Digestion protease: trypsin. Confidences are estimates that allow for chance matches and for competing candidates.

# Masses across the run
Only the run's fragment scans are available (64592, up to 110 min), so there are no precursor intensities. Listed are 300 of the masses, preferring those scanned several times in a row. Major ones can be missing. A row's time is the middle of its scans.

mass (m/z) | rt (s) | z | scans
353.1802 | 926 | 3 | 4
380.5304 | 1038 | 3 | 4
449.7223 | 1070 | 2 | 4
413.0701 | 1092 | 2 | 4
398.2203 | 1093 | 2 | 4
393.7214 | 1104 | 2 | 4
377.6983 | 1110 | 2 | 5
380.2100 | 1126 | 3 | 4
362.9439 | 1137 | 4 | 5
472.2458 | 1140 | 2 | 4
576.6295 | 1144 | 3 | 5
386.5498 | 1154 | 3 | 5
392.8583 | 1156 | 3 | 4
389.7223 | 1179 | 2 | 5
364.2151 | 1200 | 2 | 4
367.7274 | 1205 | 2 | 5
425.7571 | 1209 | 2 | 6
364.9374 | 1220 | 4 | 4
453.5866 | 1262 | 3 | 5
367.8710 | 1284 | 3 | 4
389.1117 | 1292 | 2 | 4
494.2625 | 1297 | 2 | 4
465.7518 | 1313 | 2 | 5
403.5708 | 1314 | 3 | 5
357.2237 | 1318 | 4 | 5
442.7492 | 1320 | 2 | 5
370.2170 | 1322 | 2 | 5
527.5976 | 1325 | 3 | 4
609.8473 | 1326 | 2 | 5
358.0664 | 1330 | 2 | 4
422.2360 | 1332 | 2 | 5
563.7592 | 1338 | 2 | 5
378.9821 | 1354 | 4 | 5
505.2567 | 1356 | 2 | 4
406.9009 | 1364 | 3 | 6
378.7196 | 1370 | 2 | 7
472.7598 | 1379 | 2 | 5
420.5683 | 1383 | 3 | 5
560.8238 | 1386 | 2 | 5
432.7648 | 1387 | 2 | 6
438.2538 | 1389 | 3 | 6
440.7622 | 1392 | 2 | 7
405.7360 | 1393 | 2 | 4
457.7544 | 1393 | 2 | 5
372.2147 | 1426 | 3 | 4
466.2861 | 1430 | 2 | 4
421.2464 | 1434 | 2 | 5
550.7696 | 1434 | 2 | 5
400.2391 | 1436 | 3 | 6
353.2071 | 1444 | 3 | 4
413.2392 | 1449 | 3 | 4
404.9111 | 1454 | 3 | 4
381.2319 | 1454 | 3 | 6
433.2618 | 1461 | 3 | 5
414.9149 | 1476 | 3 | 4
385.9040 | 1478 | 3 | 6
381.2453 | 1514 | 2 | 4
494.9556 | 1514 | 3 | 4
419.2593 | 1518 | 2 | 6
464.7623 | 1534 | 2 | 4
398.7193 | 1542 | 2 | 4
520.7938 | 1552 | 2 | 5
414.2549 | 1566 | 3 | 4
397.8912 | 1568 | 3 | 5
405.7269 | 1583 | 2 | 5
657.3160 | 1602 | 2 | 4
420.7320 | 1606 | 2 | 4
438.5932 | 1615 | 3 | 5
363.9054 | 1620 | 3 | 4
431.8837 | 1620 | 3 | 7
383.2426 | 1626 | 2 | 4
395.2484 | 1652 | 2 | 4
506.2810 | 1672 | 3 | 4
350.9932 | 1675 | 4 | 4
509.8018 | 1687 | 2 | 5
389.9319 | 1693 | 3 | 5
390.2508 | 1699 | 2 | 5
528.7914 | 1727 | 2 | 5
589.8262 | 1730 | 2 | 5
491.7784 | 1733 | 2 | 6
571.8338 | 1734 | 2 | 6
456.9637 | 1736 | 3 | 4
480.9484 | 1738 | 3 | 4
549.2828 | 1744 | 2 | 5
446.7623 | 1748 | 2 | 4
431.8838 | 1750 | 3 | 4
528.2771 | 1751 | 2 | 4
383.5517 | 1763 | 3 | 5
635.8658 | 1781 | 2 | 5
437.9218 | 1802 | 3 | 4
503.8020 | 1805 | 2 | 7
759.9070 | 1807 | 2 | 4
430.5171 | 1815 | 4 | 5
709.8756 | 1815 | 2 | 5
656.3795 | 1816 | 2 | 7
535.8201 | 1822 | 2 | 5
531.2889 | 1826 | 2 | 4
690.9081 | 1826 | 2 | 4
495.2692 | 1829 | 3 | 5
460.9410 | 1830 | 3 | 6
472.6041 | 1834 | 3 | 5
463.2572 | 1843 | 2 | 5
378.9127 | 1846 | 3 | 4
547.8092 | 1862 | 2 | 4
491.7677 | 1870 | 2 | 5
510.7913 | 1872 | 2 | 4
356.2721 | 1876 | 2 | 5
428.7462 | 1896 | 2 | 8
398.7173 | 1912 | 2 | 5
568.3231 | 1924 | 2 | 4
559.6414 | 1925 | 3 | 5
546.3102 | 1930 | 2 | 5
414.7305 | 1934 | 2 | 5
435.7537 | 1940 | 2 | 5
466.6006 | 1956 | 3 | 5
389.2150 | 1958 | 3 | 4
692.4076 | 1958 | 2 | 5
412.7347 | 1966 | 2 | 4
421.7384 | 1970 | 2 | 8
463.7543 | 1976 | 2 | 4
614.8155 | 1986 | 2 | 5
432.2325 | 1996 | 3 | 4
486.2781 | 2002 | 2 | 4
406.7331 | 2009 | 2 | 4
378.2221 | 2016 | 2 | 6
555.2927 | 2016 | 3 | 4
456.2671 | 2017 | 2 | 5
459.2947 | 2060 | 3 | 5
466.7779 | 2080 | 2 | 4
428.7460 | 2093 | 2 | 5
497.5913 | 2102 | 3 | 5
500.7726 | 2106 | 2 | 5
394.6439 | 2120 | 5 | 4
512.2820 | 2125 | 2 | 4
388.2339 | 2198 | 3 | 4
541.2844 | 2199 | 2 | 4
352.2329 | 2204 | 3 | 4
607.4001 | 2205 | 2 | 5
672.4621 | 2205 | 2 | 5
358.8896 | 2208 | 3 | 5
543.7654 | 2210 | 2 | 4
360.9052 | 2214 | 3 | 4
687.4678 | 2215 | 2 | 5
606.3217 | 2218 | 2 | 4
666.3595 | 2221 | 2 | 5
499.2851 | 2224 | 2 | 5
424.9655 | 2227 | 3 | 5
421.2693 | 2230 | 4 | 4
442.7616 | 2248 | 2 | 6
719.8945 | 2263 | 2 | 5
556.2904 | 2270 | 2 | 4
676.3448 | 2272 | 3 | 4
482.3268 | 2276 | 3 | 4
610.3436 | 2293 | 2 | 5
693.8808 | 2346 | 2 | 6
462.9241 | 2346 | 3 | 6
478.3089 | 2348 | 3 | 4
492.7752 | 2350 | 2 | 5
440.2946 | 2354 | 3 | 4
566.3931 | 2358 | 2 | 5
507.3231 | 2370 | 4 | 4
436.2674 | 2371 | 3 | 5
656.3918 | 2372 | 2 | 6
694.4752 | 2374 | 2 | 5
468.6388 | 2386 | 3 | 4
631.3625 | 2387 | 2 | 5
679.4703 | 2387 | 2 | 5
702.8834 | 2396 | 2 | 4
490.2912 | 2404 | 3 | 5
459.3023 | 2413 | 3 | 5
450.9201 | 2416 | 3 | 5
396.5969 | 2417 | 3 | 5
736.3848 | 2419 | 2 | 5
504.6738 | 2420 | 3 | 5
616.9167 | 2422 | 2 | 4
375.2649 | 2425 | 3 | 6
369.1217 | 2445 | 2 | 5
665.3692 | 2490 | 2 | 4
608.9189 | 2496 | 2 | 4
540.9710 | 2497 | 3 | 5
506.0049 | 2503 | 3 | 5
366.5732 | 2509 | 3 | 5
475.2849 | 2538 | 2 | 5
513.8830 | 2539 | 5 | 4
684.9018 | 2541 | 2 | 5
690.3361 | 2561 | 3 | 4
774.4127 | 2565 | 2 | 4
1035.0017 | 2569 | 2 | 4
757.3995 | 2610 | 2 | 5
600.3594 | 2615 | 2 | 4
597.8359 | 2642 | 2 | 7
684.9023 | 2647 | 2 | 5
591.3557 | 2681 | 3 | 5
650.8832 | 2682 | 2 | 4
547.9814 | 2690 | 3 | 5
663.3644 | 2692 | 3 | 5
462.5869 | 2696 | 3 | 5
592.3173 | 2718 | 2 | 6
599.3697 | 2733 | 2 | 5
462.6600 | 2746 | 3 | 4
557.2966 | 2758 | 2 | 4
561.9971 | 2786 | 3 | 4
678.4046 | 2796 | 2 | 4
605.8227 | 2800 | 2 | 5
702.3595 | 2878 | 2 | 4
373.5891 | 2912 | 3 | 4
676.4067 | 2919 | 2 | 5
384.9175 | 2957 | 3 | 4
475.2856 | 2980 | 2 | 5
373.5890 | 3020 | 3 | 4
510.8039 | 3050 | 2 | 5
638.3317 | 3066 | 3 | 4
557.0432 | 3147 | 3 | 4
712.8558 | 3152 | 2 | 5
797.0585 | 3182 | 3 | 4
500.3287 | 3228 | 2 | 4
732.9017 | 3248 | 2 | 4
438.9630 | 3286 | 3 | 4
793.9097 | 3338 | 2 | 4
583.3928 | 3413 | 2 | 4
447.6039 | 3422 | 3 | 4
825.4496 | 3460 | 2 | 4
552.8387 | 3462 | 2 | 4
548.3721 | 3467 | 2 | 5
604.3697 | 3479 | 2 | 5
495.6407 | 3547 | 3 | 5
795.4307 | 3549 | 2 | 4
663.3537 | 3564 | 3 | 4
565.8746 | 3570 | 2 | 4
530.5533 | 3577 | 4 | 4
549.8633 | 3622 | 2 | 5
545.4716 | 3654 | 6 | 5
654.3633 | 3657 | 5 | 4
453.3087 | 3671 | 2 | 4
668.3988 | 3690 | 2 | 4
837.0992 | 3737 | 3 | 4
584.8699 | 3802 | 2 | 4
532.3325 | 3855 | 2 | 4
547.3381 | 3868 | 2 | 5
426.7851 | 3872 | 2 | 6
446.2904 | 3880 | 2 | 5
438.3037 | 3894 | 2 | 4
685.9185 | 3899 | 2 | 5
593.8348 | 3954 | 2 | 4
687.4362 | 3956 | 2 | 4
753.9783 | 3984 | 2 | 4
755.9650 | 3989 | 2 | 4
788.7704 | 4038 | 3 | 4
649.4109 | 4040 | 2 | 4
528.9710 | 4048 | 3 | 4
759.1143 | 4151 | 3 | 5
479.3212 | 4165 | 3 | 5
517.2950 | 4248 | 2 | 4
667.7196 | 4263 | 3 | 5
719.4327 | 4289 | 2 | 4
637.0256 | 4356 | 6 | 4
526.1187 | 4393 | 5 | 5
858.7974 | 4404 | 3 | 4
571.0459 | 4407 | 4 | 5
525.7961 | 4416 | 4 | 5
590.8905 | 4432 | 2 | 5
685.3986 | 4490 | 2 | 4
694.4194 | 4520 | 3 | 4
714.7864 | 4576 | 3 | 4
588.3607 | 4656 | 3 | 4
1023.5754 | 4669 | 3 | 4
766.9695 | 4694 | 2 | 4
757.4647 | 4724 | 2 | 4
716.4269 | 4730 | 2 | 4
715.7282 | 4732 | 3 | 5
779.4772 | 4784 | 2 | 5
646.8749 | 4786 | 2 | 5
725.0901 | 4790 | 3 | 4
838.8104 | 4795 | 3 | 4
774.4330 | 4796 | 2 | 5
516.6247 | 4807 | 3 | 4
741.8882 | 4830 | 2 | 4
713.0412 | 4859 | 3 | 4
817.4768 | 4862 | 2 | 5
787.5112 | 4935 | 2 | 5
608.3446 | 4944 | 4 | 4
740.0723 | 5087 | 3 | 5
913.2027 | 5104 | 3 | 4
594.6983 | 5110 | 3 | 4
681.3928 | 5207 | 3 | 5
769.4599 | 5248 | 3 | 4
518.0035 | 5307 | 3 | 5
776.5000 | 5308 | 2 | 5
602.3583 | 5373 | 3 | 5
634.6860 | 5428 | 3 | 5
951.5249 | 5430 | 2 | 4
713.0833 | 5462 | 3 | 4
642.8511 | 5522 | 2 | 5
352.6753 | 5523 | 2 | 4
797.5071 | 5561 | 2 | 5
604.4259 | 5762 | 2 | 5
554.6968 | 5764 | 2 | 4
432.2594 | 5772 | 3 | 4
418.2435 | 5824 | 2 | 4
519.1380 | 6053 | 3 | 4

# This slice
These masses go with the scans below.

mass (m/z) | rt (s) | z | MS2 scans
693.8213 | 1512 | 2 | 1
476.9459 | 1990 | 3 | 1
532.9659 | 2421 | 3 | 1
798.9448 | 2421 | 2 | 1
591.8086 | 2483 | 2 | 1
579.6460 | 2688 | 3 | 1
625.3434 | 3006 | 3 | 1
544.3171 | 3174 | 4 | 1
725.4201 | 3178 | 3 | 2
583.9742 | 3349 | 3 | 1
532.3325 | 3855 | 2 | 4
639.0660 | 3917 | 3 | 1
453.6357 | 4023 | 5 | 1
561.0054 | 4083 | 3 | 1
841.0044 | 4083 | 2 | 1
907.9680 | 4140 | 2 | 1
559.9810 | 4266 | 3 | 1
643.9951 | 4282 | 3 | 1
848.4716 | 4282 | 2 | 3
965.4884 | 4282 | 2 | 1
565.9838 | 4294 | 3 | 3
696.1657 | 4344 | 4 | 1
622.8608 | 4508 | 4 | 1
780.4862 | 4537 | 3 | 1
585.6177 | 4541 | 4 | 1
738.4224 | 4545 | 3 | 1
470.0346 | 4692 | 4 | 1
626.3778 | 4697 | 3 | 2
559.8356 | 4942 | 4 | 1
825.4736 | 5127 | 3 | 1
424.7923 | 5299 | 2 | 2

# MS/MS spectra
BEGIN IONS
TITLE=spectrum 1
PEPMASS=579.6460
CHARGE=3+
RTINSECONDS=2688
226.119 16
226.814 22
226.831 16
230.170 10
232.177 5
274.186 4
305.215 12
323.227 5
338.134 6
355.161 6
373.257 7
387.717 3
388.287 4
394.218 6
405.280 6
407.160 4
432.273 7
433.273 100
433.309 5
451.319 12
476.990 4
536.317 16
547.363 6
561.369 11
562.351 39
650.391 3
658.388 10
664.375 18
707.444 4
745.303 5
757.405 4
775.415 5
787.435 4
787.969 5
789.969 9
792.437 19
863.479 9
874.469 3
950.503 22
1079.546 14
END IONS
Peak identities:
274.186 → y2
373.257 → y3
536.317 → y4
664.375 → y5
792.437 → y6
863.479 → y7
950.503 → y8
1079.546 → y9
433.273 → b1
658.388 → b3
787.435 → b4
874.469 → b5
775.415 → y6-17
405.280 → a1
226.119 → internal PQ
355.161 → internal PQE
305.215 → tag ion
Possible identities:
1) [+304.2071]-QPQESAQQYVVR (prob. 99%)

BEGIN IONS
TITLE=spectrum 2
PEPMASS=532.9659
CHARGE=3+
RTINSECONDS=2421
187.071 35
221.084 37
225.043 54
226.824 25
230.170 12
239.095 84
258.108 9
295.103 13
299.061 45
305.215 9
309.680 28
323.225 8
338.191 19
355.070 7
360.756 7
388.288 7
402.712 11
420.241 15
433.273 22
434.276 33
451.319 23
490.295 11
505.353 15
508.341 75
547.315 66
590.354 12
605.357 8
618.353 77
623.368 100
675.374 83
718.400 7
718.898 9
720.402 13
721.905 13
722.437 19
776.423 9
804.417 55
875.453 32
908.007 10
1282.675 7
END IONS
Peak identities:
451.319 → y1
508.341 → y2
623.368 → y3
722.437 → y4
433.273 → b2
490.295 → b3
547.315 → b4
618.353 → b5
675.374 → b6
804.417 → b7
875.453 → b8
605.357 → y3-18
590.354 → a5
776.423 → a7
187.071 → internal GE
258.108 → internal AGE
305.215 → tag ion
Possible identities:
1) [+304.2071]-GAGGAGEAVDGK[+304.2071] (prob. 99%)

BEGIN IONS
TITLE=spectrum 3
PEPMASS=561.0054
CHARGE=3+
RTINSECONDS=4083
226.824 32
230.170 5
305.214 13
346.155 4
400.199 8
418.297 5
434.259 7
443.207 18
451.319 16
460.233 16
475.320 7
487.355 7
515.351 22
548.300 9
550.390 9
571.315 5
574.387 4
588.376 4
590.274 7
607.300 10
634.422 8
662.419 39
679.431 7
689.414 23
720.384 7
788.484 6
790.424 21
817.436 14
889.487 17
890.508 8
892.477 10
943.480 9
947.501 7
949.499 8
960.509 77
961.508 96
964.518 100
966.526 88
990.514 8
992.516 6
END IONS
Peak identities:
451.319 → y1
550.390 → y2
679.431 → y3
548.300 → b2
790.424 → b4
889.487 → b5
305.214 → tag ion
Possible identities:
1) [+304.2071]-QDIEVIEVK[+304.2071] (prob. 90%)

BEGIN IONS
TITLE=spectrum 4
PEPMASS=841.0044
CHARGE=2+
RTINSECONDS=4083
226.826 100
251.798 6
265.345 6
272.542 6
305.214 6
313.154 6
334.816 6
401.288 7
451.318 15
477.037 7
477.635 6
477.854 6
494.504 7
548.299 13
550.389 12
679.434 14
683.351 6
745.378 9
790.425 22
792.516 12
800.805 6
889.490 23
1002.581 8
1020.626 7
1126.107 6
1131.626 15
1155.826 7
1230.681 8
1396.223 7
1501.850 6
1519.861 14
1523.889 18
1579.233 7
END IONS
The same neutral mass as scan 3, at another charge and at about the same time. Shared peaks include scan 3's b2, b4, b5, y1, y2 and y3.
Peak identities:
451.318 → y1
550.389 → y2
679.434 → y3
792.516 → y4
1020.626 → y6
548.299 → b2
790.425 → b4
889.490 → b5
1002.581 → b6
1131.626 → b7
1230.681 → b8
305.214 → tag ion
Possible identities:
1) [+304.2071]-QDIEVIEVK[+304.2071] (prob. 99%)

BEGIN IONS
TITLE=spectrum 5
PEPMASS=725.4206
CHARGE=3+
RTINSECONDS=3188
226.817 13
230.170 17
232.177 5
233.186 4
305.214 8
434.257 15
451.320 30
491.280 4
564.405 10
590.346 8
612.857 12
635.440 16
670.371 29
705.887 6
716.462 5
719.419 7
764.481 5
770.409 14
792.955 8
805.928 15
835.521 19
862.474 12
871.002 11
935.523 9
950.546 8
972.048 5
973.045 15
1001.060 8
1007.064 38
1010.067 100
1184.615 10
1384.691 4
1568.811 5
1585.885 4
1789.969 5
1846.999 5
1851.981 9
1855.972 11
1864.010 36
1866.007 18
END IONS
Peak identities:
451.320 → y1
564.405 → y2
635.440 → y3
764.481 → y4
835.521 → y5
950.546 → y6
792.955 → y9^2
871.002 → y11^2
434.257 → b1
491.280 → b2
590.346 → b3
612.857 → b6^2
670.371 → b7^2
705.887 → b8^2
770.409 → b9^2
805.928 → b10^2
862.474 → b11^2
719.419 → parent-18^3
305.214 → tag ion
Possible identities:
1) [+304.2071]-EGVSK[+304.2071]DDAEALK[+304.2071] (prob. 99%)

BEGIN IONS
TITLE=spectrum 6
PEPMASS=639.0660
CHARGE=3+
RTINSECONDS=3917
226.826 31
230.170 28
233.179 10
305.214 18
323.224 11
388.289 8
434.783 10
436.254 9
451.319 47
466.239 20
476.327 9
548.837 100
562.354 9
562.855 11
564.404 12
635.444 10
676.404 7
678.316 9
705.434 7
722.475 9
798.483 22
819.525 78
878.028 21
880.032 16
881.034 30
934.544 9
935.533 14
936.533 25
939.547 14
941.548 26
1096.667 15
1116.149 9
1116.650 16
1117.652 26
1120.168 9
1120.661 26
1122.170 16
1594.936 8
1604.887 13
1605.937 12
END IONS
Peak identities:
451.319 → y1
564.404 → y2
635.444 → y3
722.475 → y4
819.525 → y5
934.544 → y6
436.254 → b1
434.783 → b2^2
1096.667 → b4
548.837 → b4^2
676.404 → b7^2
305.214 → tag ion
Possible identities:
1) [+304.2071]-MK[+304.2071]IDPSAIK[+304.2071] (prob. 99%)

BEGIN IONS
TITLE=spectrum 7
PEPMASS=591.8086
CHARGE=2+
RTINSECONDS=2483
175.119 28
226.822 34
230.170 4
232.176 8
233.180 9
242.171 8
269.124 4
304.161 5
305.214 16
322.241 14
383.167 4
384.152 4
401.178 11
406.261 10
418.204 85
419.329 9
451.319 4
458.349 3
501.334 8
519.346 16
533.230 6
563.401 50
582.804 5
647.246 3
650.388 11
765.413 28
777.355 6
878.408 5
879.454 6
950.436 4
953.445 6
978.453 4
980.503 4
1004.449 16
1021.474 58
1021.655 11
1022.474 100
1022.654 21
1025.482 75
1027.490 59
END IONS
Peak identities:
175.119 → y1
304.161 → y2
418.204 → y3
533.230 → y4
777.355 → y6
406.261 → b1
519.346 → b2
650.388 → b3
765.413 → b4
879.454 → b5
401.178 → y3-17
647.246 → y5-17
501.334 → b2-18
582.804 → parent-18^2
305.214 → tag ion
Possible identities:
1) [+304.2071]-TLMDNER (prob. 99%)

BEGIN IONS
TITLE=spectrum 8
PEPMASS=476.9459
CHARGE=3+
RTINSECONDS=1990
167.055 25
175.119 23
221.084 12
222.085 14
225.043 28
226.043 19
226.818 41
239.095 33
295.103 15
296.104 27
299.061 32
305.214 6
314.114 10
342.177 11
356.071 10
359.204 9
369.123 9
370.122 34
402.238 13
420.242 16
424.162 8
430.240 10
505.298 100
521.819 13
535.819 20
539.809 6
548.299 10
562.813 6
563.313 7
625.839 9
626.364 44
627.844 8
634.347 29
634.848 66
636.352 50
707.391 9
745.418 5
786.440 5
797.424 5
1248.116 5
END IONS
Peak identities:
175.119 → y1
359.204 → y3
430.240 → y4
626.364 → y6
505.298 → y10^2
420.242 → b1
548.299 → b3
402.238 → b5^2
535.819 → b8^2
342.177 → y3-17
786.440 → b5-17
305.214 → tag ion
Possible identities:
1) [+304.2071]-N[+0.9840]GAVRPVAPSR (prob. 99%)

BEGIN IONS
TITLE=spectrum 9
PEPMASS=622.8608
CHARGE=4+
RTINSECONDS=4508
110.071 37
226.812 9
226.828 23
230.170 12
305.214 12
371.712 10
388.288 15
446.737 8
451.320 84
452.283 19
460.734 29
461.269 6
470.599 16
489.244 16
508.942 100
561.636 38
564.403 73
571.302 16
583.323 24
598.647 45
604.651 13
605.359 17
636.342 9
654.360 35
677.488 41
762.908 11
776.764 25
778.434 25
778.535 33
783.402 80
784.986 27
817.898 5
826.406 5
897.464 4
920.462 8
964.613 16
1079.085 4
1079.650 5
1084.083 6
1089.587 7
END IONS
Peak identities:
451.320 → y1
564.403 → y2
677.488 → y3
778.535 → y4
964.613 → y5
1079.650 → y6
784.986 → y8^2
452.283 → b1
583.323 → b2
654.360 → b3
783.402 → b4
920.462 → b5
460.734 → b5^2
489.244 → b6^2
470.599 → b7^3
762.908 → b8^2
508.942 → b8^3
604.651 → b10^3
897.464 → b10-18^2
605.359 → internal GK[+304.2071]D
110.071 → immonium H
305.214 → tag ion
Possible identities:
1) [+304.2071]-FMAEHGK[+304.2071]DWTLLK[+304.2071] (prob. 99%)

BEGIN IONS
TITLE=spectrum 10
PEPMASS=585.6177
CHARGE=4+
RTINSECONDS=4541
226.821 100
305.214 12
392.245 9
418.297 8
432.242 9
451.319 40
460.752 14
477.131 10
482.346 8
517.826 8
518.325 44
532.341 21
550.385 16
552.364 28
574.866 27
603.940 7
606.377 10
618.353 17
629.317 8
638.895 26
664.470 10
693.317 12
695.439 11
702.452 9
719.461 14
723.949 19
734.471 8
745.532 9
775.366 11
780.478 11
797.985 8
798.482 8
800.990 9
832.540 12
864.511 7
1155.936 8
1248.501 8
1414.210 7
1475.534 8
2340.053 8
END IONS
Peak identities:
451.319 → y1
552.364 → y2
780.478 → y4
532.341 → y7^2
392.245 → b1
518.325 → b4^2
574.866 → b5^2
638.895 → b6^2
695.439 → b7^2
723.949 → b8^2
305.214 → tag ion
Possible identities:
1) [+304.2071]-SPNK[+304.2071]IQLGLDLTK[+304.2071] (prob. 99%)

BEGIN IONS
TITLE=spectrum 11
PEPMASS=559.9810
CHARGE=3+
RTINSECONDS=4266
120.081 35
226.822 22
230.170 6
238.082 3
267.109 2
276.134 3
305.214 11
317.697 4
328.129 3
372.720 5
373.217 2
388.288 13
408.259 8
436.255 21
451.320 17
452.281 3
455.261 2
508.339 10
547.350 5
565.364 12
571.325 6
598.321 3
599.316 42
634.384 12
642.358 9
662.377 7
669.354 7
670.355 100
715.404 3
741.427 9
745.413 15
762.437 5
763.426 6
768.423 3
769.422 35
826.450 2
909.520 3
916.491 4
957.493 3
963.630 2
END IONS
Peak identities:
451.320 → y1
508.339 → y2
565.364 → y3
634.384 → y4
317.697 → y4^2
762.437 → y5
909.520 → y6
455.261 → y6^2
436.255 → b1
599.316 → b2
670.355 → b3
769.422 → b4
916.491 → b5
547.350 → y3-18
745.413 → y5-17
372.720 → y5-18^2
373.217 → y5-17^2
408.259 → a1
571.325 → a2
642.358 → a3
741.427 → a4
276.134 → internal FQ
120.081 → immonium F
305.214 → tag ion
Possible identities:
1) [+304.2071]-MYAVFQS[-18.0106]GGK[+304.2071] (prob. 90%)

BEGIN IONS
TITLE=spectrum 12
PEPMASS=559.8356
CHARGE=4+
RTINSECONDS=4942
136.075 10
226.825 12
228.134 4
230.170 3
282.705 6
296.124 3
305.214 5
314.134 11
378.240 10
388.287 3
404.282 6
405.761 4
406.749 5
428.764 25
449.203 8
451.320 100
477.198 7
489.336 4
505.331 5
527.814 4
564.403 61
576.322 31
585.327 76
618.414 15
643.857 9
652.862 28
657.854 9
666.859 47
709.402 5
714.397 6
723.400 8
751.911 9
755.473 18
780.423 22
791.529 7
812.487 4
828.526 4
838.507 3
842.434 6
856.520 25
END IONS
Peak identities:
451.320 → y1
564.403 → y2
282.705 → y2^2
791.529 → y5
404.282 → b1
505.331 → b2
618.414 → b3
755.473 → b4
378.240 → b4^2
856.520 → b5
428.764 → b5^2
527.814 → b7^2
585.327 → b8^2
666.859 → b9^2
723.400 → b10^2
751.911 → b11^2
780.423 → b12^2
838.507 → b5-18
576.322 → b8-18^2
657.854 → b9-18^2
714.397 → b10-18^2
828.526 → a5
228.134 → internal IGG
296.124 → internal PTD-18
314.134 → internal PTD
449.203 → internal DYIG
477.198 → internal PTDY
136.075 → immonium Y
305.214 → tag ion
Possible identities:
1) [+304.2071]-VTLHTPTDYIGGILK[+304.2071] (prob. 99%)

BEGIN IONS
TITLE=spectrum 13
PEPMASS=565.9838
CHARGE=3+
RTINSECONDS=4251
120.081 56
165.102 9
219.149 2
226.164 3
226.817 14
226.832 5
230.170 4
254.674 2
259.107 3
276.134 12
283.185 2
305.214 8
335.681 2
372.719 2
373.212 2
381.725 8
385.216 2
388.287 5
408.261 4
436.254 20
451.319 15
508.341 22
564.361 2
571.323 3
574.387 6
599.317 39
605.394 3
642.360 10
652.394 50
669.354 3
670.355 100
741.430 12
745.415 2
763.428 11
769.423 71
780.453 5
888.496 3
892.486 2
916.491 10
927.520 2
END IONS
Against scan 11, the neutral mass is about 18.01 Da heavier. The peaks in common include scan 11's b1, b2, b3, b4, b5, y1 and y2. Shifted by that mass: scan 11's y4 to 652.394, y5 to 780.453, y6 to 927.520.
Peak identities:
451.319 → y1
226.164 → y1^2
508.341 → y2
254.674 → y2^2
283.185 → y3^2
652.394 → y4
780.453 → y5
927.520 → y6
436.254 → b1
599.317 → b2
670.355 → b3
769.423 → b4
916.491 → b5
763.428 → y5-17
381.725 → y5-18^2
408.261 → a1
571.323 → a2
642.360 → a3
741.430 → a4
888.496 → a5
276.134 → internal FQ
120.081 → immonium F
305.214 → tag ion
Possible identities:
1) [+304.2071]-MYAVFQSGGK[+304.2071] (prob. 99%)

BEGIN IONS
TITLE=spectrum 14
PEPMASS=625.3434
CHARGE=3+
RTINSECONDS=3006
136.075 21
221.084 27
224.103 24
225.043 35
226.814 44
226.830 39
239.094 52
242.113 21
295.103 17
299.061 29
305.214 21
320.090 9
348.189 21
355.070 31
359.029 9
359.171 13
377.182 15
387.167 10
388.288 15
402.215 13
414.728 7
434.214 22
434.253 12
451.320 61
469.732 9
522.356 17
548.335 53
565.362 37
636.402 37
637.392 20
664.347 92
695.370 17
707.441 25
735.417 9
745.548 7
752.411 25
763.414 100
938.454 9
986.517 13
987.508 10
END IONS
Peak identities:
451.320 → y1
565.362 → y2
636.402 → y3
707.441 → y4
434.253 → b1
664.347 → b3
763.414 → b4
548.335 → y2-17
986.517 → b7-18
735.417 → a4
224.103 → internal PGS-18
242.113 → internal PGS
136.075 → immonium Y
305.214 → tag ion
Possible identities:
1) [+304.2071]-ETEVPGSYAANK[+304.2071] (prob. 99%)

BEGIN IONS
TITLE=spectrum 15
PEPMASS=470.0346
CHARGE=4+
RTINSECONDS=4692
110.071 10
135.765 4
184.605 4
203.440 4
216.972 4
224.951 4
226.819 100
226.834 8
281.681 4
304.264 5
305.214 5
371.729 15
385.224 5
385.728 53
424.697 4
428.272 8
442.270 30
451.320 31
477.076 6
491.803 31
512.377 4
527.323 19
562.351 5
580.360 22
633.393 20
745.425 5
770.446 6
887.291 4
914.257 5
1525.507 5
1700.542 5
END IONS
Peak identities:
451.320 → y1
580.360 → y2
633.393 → b3
770.446 → b4
385.728 → b4^2
442.270 → b5^2
491.803 → b6^2
527.323 → b7^2
562.351 → y2-18
281.681 → y2-18^2
110.071 → immonium H
305.214 → tag ion
Possible identities:
1) [+304.2071]-ITNHLVAMIEK[+304.2071] (prob. 99%)

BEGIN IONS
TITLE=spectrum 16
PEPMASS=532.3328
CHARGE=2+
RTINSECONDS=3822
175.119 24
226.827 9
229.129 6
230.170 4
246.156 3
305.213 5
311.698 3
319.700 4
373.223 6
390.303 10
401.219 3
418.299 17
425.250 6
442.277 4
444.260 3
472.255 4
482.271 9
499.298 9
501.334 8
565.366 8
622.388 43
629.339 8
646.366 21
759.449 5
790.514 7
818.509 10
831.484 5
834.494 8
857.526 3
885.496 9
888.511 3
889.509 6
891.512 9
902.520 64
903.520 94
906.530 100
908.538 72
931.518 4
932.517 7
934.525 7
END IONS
Peak identities:
175.119 → y1
246.156 → y2
442.277 → y4
499.298 → y5
646.366 → y6
418.299 → b1
565.366 → b2
622.388 → b3
818.509 → b5
229.129 → y2-17
425.250 → y4-17
482.271 → y5-17
629.339 → y6-17
390.303 → a1
790.514 → a5
401.219 → internal FGPV
305.213 → tag ion
Possible identities:
1) [+304.2071]-IFGPVAR (prob. 99%)

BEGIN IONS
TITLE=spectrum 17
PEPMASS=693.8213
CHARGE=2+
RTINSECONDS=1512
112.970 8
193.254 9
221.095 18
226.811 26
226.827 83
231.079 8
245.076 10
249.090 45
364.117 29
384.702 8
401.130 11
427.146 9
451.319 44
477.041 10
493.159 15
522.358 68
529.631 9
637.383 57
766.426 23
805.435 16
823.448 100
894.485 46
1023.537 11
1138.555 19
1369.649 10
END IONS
Peak identities:
451.319 → y1
522.358 → y2
637.383 → y3
766.426 → y4
823.448 → y5
894.485 → y6
1138.555 → y8
249.090 → b2
364.117 → b3
493.159 → b4
805.435 → y5-18
231.079 → b2-18
221.095 → a2
245.076 → internal DE
Possible identities:
1) M[+15.9949]TDEAGEDAK[+304.2071] (prob. 99%)

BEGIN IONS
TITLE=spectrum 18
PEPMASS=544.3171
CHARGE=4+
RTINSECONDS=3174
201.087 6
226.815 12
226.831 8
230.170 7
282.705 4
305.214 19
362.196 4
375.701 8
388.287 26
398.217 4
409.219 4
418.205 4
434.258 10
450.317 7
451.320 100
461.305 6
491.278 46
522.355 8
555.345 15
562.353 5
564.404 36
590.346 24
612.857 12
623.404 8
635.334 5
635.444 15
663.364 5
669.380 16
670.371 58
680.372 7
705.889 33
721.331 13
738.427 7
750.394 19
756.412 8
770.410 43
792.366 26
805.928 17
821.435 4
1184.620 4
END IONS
Same neutral mass as scan 5, at another charge and at about the same time. Shared peaks include that scan's b6^2, b7^2, b8^2, b9^2, b10^2, y1, y2 and y3.
Peak identities:
451.320 → y1
564.404 → y2
282.705 → y2^2
635.444 → y3
434.258 → b1
491.278 → b2
590.346 → b3
555.345 → b5^2
612.857 → b6^2
670.371 → b7^2
705.889 → b8^2
770.410 → b9^2
805.928 → b10^2
562.353 → a3
201.087 → internal AE
663.364 → internal K[+304.2071]DD
750.394 → internal SK[+304.2071]DD
305.214 → tag ion
Possible identities:
1) [+304.2071]-EGVSK[+304.2071]DDAEALK[+304.2071] (prob. 99%)

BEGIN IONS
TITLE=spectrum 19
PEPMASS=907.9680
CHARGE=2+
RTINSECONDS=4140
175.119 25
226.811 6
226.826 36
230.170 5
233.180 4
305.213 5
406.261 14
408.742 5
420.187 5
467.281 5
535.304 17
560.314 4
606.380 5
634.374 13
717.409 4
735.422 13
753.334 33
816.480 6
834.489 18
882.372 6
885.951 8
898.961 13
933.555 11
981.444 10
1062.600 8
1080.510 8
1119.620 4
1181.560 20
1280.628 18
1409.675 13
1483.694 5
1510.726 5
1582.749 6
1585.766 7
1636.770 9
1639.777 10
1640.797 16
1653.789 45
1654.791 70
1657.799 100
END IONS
Peak identities:
175.119 → y1
753.334 → y6
882.372 → y7
981.444 → y8
1080.510 → y9
1181.560 → y10
1280.628 → y11
1409.675 → y12
406.261 → b1
535.304 → b2
634.374 → b3
735.422 → b4
834.489 → b5
933.555 → b6
1062.600 → b7
1119.620 → b8
420.187 → y3-17
717.409 → b4-18
816.480 → b5-18
606.380 → a3
898.961 → parent-18^2
305.213 → tag ion
Possible identities:
1) [+304.2071]-TEVTVVEGMQFDR (prob. 99%)

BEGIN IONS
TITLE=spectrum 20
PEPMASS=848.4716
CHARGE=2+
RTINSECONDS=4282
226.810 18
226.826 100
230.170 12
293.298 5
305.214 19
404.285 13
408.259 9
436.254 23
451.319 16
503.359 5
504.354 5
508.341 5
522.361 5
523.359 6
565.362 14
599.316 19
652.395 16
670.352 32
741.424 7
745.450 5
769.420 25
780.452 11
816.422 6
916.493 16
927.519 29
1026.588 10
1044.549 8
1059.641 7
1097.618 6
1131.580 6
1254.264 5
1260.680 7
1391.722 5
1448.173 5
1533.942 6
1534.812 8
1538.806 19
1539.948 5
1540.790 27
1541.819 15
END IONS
The same neutral mass as scan 13, in a different charge state. Shared peaks include that scan's b3, b4, b5, y1, y2, y4, y5 and y6.
Peak identities:
451.319 → y1
508.341 → y2
565.362 → y3
652.395 → y4
780.452 → y5
927.519 → y6
1026.588 → y7
1097.618 → y8
1260.680 → y9
436.254 → b1
599.316 → b2
670.352 → b3
769.420 → b4
916.493 → b5
1044.549 → b6
1131.580 → b7
408.259 → a1
741.424 → a4
305.214 → tag ion
Possible identities:
1) [+304.2071]-MYAVFQSGGK[+304.2071] (prob. 99%)

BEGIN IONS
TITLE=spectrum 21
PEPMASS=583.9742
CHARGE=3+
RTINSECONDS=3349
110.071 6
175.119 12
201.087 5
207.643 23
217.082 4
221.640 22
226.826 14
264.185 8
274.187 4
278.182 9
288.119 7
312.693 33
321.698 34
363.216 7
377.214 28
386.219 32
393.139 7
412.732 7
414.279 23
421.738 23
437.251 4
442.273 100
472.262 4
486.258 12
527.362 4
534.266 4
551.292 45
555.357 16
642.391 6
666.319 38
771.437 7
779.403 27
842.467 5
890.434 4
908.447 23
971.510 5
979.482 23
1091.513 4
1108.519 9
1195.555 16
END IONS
Peak identities:
175.119 → y1
274.187 → y2
437.251 → y3
551.292 → y4
666.319 → y5
779.403 → y6
908.447 → y7
979.482 → y8
1108.519 → y9
1195.555 → y10
442.273 → b1
221.640 → b1^2
555.357 → b2
278.182 → b2^2
642.391 → b3
321.698 → b3^2
771.437 → b4
386.219 → b4^2
842.467 → b5
421.738 → b5^2
971.510 → b6
486.258 → b6^2
534.266 → y4-17
890.434 → y7-18
312.693 → b3-18^2
377.214 → b4-18^2
412.732 → b5-18^2
414.279 → a1
527.362 → a2
201.087 → internal EA
217.082 → internal SE
288.119 → internal SEA
393.139 → internal DNY
110.071 → immonium H
Possible identities:
1) [+304.2071]-HLSEAEIDNYVR (prob. 99%)

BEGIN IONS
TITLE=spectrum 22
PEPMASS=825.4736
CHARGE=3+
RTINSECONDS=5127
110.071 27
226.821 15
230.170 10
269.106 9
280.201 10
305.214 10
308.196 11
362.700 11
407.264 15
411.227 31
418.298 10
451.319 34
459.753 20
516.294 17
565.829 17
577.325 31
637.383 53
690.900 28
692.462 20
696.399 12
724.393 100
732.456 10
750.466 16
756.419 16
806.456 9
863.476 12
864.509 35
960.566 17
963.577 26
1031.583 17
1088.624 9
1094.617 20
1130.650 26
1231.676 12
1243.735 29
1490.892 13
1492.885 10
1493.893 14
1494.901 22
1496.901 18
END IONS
Peak identities:
451.319 → y1
637.383 → y3
750.466 → y4
864.509 → y5
963.577 → y6
1094.617 → y7
1231.676 → y8
577.325 → b3
724.393 → b4
1031.583 → b7
1130.650 → b8
1243.735 → b9
690.900 → b10^2
756.419 → b11^2
732.456 → y4-18
696.399 → a4
269.106 → internal HM
308.196 → internal PPI
407.264 → internal PPIV
110.071 → immonium H
305.214 → tag ion
Possible identities:
1) [+304.2071]-SGQFPPIVIHMVNIGEK[+304.2071] (prob. 99%)

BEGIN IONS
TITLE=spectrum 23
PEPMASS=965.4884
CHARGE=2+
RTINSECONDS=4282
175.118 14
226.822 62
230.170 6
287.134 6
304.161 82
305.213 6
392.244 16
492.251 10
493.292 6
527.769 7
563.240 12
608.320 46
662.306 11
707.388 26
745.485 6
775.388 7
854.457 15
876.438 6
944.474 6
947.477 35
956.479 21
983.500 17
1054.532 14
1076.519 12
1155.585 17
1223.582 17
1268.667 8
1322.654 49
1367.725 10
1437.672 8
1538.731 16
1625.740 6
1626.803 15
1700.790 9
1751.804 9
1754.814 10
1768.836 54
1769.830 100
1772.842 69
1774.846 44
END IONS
Peak identities:
175.118 → y1
304.161 → y2
563.240 → y5
662.306 → y6
775.388 → y7
876.438 → y8
947.477 → y9
1076.519 → y10
1223.582 → y11
1322.654 → y12
1437.672 → y13
1538.731 → y14
392.244 → b1
493.292 → b2
608.320 → b3
707.388 → b4
854.457 → b5
983.500 → b6
1054.532 → b7
1155.585 → b8
1268.667 → b9
1367.725 → b10
1626.803 → b13
287.134 → y2-17
956.479 → parent-18^2
305.213 → tag ion
Possible identities:
1) [+304.2071]-STDVFEATLVGSDER (prob. 99%)

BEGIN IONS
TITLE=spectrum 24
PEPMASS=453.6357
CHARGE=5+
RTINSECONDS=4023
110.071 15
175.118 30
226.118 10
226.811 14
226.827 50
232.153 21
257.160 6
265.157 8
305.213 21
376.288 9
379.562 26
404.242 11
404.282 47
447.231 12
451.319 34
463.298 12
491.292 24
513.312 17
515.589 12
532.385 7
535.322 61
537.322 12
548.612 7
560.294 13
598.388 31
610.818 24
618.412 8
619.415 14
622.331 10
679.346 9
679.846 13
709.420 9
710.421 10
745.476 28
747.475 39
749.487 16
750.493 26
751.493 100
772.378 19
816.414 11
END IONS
Peak identities:
175.118 → y1
816.414 → y6
560.294 → y8^2
610.818 → y9^2
679.346 → y10^2
772.378 → y12^2
491.292 → b1
622.331 → b2
463.298 → a1
110.071 → immonium H
305.213 → tag ion
679.846 → y10^2 M+1
Possible identities:
1) [+304.2071]-WMVGEHTFRPPYFHR (prob. 99%)

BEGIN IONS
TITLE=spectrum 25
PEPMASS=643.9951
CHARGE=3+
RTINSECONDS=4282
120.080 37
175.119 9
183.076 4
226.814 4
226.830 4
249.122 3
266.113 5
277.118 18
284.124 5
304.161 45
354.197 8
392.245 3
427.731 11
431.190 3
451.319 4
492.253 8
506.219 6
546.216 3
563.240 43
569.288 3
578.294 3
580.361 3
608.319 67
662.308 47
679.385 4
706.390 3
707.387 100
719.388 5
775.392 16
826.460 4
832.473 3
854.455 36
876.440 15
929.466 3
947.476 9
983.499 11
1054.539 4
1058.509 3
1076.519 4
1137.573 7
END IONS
Same neutral mass as scan 23, in a different charge state and at about the same time. Recurring here: scan 23's y1, y2, y5, y6, y7, y8, y9 and y10.
Peak identities:
175.119 → y1
304.161 → y2
506.219 → y4
563.240 → y5
662.308 → y6
775.392 → y7
876.440 → y8
947.476 → y9
1076.519 → y10
392.245 → b1
608.319 → b3
707.387 → b4
854.455 → b5
983.499 → b6
1054.539 → b7
546.216 → y5-17
929.466 → y9-18
1058.509 → y10-18
1137.573 → b8-18
826.460 → a5
249.122 → internal FE-28
277.118 → internal FE
120.080 → immonium F
Possible identities:
1) [+304.2071]-STDVFEATLVGSDER (prob. 99%)

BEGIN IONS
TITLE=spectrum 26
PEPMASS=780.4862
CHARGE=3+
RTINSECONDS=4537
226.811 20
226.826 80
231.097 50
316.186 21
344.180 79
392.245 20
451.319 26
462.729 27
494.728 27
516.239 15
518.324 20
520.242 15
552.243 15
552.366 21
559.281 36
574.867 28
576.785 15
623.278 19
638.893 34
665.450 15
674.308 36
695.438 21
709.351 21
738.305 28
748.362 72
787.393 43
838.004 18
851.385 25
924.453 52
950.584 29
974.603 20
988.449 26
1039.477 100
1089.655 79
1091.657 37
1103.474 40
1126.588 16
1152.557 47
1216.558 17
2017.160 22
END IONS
Same neutral mass as scan 10, in a different charge state and at about the same time. Recurring here: that scan's b1, b4^2, b5^2, b6^2, b7^2, y1 and y2.
Peak identities:
451.319 → y1
552.366 → y2
665.450 → y3
950.584 → y6
974.603 → y12^2
392.245 → b1
518.324 → b4^2
574.867 → b5^2
638.893 → b6^2
695.438 → b7^2
838.004 → b10^2
Possible identities:
1) [+304.2071]-SPNK[+304.2071]IQLGLDLTK[+304.2071] (prob. 99%)

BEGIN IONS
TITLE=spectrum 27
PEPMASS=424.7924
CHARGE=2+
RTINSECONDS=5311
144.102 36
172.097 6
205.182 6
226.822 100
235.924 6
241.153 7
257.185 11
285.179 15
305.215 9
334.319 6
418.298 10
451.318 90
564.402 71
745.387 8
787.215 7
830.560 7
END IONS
Peak identities: no assignments
Possible identities: no confident match

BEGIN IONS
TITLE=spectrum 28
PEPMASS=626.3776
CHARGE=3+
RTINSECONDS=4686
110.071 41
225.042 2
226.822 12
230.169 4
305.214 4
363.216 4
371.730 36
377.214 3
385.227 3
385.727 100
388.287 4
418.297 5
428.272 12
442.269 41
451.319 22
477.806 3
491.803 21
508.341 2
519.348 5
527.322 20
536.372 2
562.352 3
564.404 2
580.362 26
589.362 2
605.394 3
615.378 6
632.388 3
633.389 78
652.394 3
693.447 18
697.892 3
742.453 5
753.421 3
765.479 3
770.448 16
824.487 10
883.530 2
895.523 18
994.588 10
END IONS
The same neutral mass as scan 15, in a different charge state and at about the same time. Shared peaks include that scan's b3, b4, b4^2, b5^2, b6^2, b7^2, y1 and y2.
Peak identities:
451.319 → y1
580.362 → y2
693.447 → y3
824.487 → y4
895.523 → y5
994.588 → y6
418.297 → b1
519.348 → b2
633.389 → b3
770.448 → b4
385.727 → b4^2
883.530 → b5
442.269 → b5^2
491.803 → b6^2
527.322 → b7^2
562.352 → y2-18
615.378 → b3-18
753.421 → b4-17
377.214 → b4-17^2
605.394 → a3
742.453 → a4
110.071 → immonium H
305.214 → tag ion
Possible identities:
1) [+304.2071]-ITNHLVAMIEK[+304.2071] (prob. 99%)

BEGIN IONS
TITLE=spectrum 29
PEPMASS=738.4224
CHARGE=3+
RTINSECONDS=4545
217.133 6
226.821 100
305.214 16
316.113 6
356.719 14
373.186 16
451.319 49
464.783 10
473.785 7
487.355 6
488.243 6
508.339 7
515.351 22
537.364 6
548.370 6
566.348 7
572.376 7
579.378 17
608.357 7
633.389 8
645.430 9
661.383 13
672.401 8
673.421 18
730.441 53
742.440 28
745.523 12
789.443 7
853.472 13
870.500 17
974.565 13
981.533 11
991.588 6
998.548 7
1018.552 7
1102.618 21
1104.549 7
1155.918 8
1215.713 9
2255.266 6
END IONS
Peak identities:
451.319 → y1
579.378 → y2
742.440 → y3
870.500 → y4
998.548 → y5
515.351 → b2
572.376 → b3
673.421 → b4
730.441 → b5
974.565 → b7
1102.618 → b8
1215.713 → b9
853.472 → y4-17
981.533 → y5-17
487.355 → a2
645.430 → a4
373.186 → internal PFQ
305.214 → tag ion
Possible identities:
1) [+304.2071]-PIGTGPFQLQQYQK[+304.2071] (prob. 99%)

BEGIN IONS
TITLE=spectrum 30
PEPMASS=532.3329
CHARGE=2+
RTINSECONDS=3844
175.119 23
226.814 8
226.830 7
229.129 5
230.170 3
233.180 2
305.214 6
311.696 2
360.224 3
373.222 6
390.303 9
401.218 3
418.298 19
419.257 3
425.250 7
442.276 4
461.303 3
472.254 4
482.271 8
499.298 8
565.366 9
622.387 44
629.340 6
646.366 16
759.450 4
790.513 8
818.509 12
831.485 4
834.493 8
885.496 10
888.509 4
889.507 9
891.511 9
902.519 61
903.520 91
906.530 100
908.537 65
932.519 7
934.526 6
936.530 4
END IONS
The same precursor as scan 16 and at about the same time. Recurring here: scan 16's b1, b2, b3, b5, y1, y4, y5 and y6.
Peak identities:
175.119 → y1
442.276 → y4
499.298 → y5
646.366 → y6
418.298 → b1
565.366 → b2
622.387 → b3
818.509 → b5
229.129 → y2-17
425.250 → y4-17
482.271 → y5-17
629.340 → y6-17
390.303 → a1
790.513 → a5
401.218 → internal FGPV
305.214 → tag ion
Possible identities:
1) [+304.2071]-IFGPVAR (prob. 99%)

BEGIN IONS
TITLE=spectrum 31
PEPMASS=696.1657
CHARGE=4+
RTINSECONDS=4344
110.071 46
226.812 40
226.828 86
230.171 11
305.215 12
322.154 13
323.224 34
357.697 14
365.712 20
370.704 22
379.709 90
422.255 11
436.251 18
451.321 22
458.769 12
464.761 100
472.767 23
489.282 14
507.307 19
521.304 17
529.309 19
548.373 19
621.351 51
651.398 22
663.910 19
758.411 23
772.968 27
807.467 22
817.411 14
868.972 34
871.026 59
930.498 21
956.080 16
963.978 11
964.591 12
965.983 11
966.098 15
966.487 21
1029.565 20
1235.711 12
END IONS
Peak identities:
451.321 → y1
651.398 → y3
772.968 → y8^2
871.026 → y10^2
956.080 → y12^2
621.351 → b4
758.411 → b5
379.709 → b5^2
436.251 → b6^2
464.761 → b7^2
521.304 → b8^2
370.704 → b5-18^2
110.071 → immonium H
305.215 → tag ion
Possible identities:
1) [+304.2071]-GGTTHIGLPVFNTVK[+304.2071]EAK[+304.2071] (prob. 99%)
Likely also present: [+304.2071]-LFGGQHLVIAQQSLDR [z=3] - b5 807.467, y7 817.411, y8 930.498, y9 1029.565

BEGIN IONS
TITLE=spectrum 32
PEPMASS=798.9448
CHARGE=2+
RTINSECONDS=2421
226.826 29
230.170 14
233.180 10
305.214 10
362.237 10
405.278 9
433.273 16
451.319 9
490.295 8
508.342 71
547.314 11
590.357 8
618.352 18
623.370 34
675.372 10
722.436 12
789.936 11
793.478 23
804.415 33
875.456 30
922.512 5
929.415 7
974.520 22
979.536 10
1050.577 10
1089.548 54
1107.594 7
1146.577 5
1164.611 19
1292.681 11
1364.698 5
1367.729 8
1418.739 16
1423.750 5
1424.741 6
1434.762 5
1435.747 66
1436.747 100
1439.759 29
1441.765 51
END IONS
The same neutral mass as scan 2, at another charge and at about the same time. Recurring here: scan 2's b5, b6, b7, b8, y1, y2, y3 and y4.
Peak identities:
451.319 → y1
508.342 → y2
623.370 → y3
722.436 → y4
793.478 → y5
922.512 → y6
979.536 → y7
1050.577 → y8
1107.594 → y9
1164.611 → y10
362.237 → b1
433.273 → b2
490.295 → b3
547.314 → b4
618.352 → b5
675.372 → b6
804.415 → b7
875.456 → b8
974.520 → b9
1089.548 → b10
1146.577 → b11
405.278 → a2
590.357 → a5
789.936 → parent-18^2
305.214 → tag ion
Possible identities:
1) [+304.2071]-GAGGAGEAVDGK[+304.2071] (prob. 99%)

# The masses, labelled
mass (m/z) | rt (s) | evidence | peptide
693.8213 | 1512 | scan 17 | M[+15.9949]TDEAGEDAK[+304.2071]
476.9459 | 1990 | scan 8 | [+304.2071]-N[+0.9840]GAVRPVAPSR
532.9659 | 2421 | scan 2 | [+304.2071]-GAGGAGEAVDGK[+304.2071]
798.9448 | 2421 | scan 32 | [+304.2071]-GAGGAGEAVDGK[+304.2071]
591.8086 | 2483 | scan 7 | [+304.2071]-TLMDNER
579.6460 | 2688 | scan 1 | [+304.2071]-QPQESAQQYVVR
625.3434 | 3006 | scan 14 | [+304.2071]-ETEVPGSYAANK[+304.2071]
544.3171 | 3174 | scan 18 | [+304.2071]-EGVSK[+304.2071]DDAEALK[+304.2071]
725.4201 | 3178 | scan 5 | [+304.2071]-EGVSK[+304.2071]DDAEALK[+304.2071]
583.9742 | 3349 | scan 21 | [+304.2071]-HLSEAEIDNYVR
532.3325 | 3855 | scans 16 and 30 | [+304.2071]-IFGPVAR
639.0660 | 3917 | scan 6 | [+304.2071]-MK[+304.2071]IDPSAIK[+304.2071]
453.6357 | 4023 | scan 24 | [+304.2071]-WMVGEHTFRPPYFHR
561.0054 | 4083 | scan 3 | [+304.2071]-QDIEVIEVK[+304.2071]
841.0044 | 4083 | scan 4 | [+304.2071]-QDIEVIEVK[+304.2071]
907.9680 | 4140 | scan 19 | [+304.2071]-TEVTVVEGMQFDR
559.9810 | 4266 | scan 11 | [+304.2071]-MYAVFQS[-18.0106]GGK[+304.2071]
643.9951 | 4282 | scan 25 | [+304.2071]-STDVFEATLVGSDER
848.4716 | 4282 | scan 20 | [+304.2071]-MYAVFQSGGK[+304.2071]
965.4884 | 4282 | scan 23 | [+304.2071]-STDVFEATLVGSDER
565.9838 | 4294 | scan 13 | [+304.2071]-MYAVFQSGGK[+304.2071]
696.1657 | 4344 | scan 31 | [+304.2071]-GGTTHIGLPVFNTVK[+304.2071]EAK[+304.2071]
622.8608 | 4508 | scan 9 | [+304.2071]-FMAEHGK[+304.2071]DWTLLK[+304.2071]
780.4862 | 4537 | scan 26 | [+304.2071]-SPNK[+304.2071]IQLGLDLTK[+304.2071]
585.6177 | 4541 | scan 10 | [+304.2071]-SPNK[+304.2071]IQLGLDLTK[+304.2071]
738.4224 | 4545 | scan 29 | [+304.2071]-PIGTGPFQLQQYQK[+304.2071]
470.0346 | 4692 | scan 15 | [+304.2071]-ITNHLVAMIEK[+304.2071]
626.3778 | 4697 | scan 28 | [+304.2071]-ITNHLVAMIEK[+304.2071]
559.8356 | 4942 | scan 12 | [+304.2071]-VTLHTPTDYIGGILK[+304.2071]
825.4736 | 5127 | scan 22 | [+304.2071]-SGQFPPIVIHMVNIGEK[+304.2071]
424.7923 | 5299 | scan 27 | unknown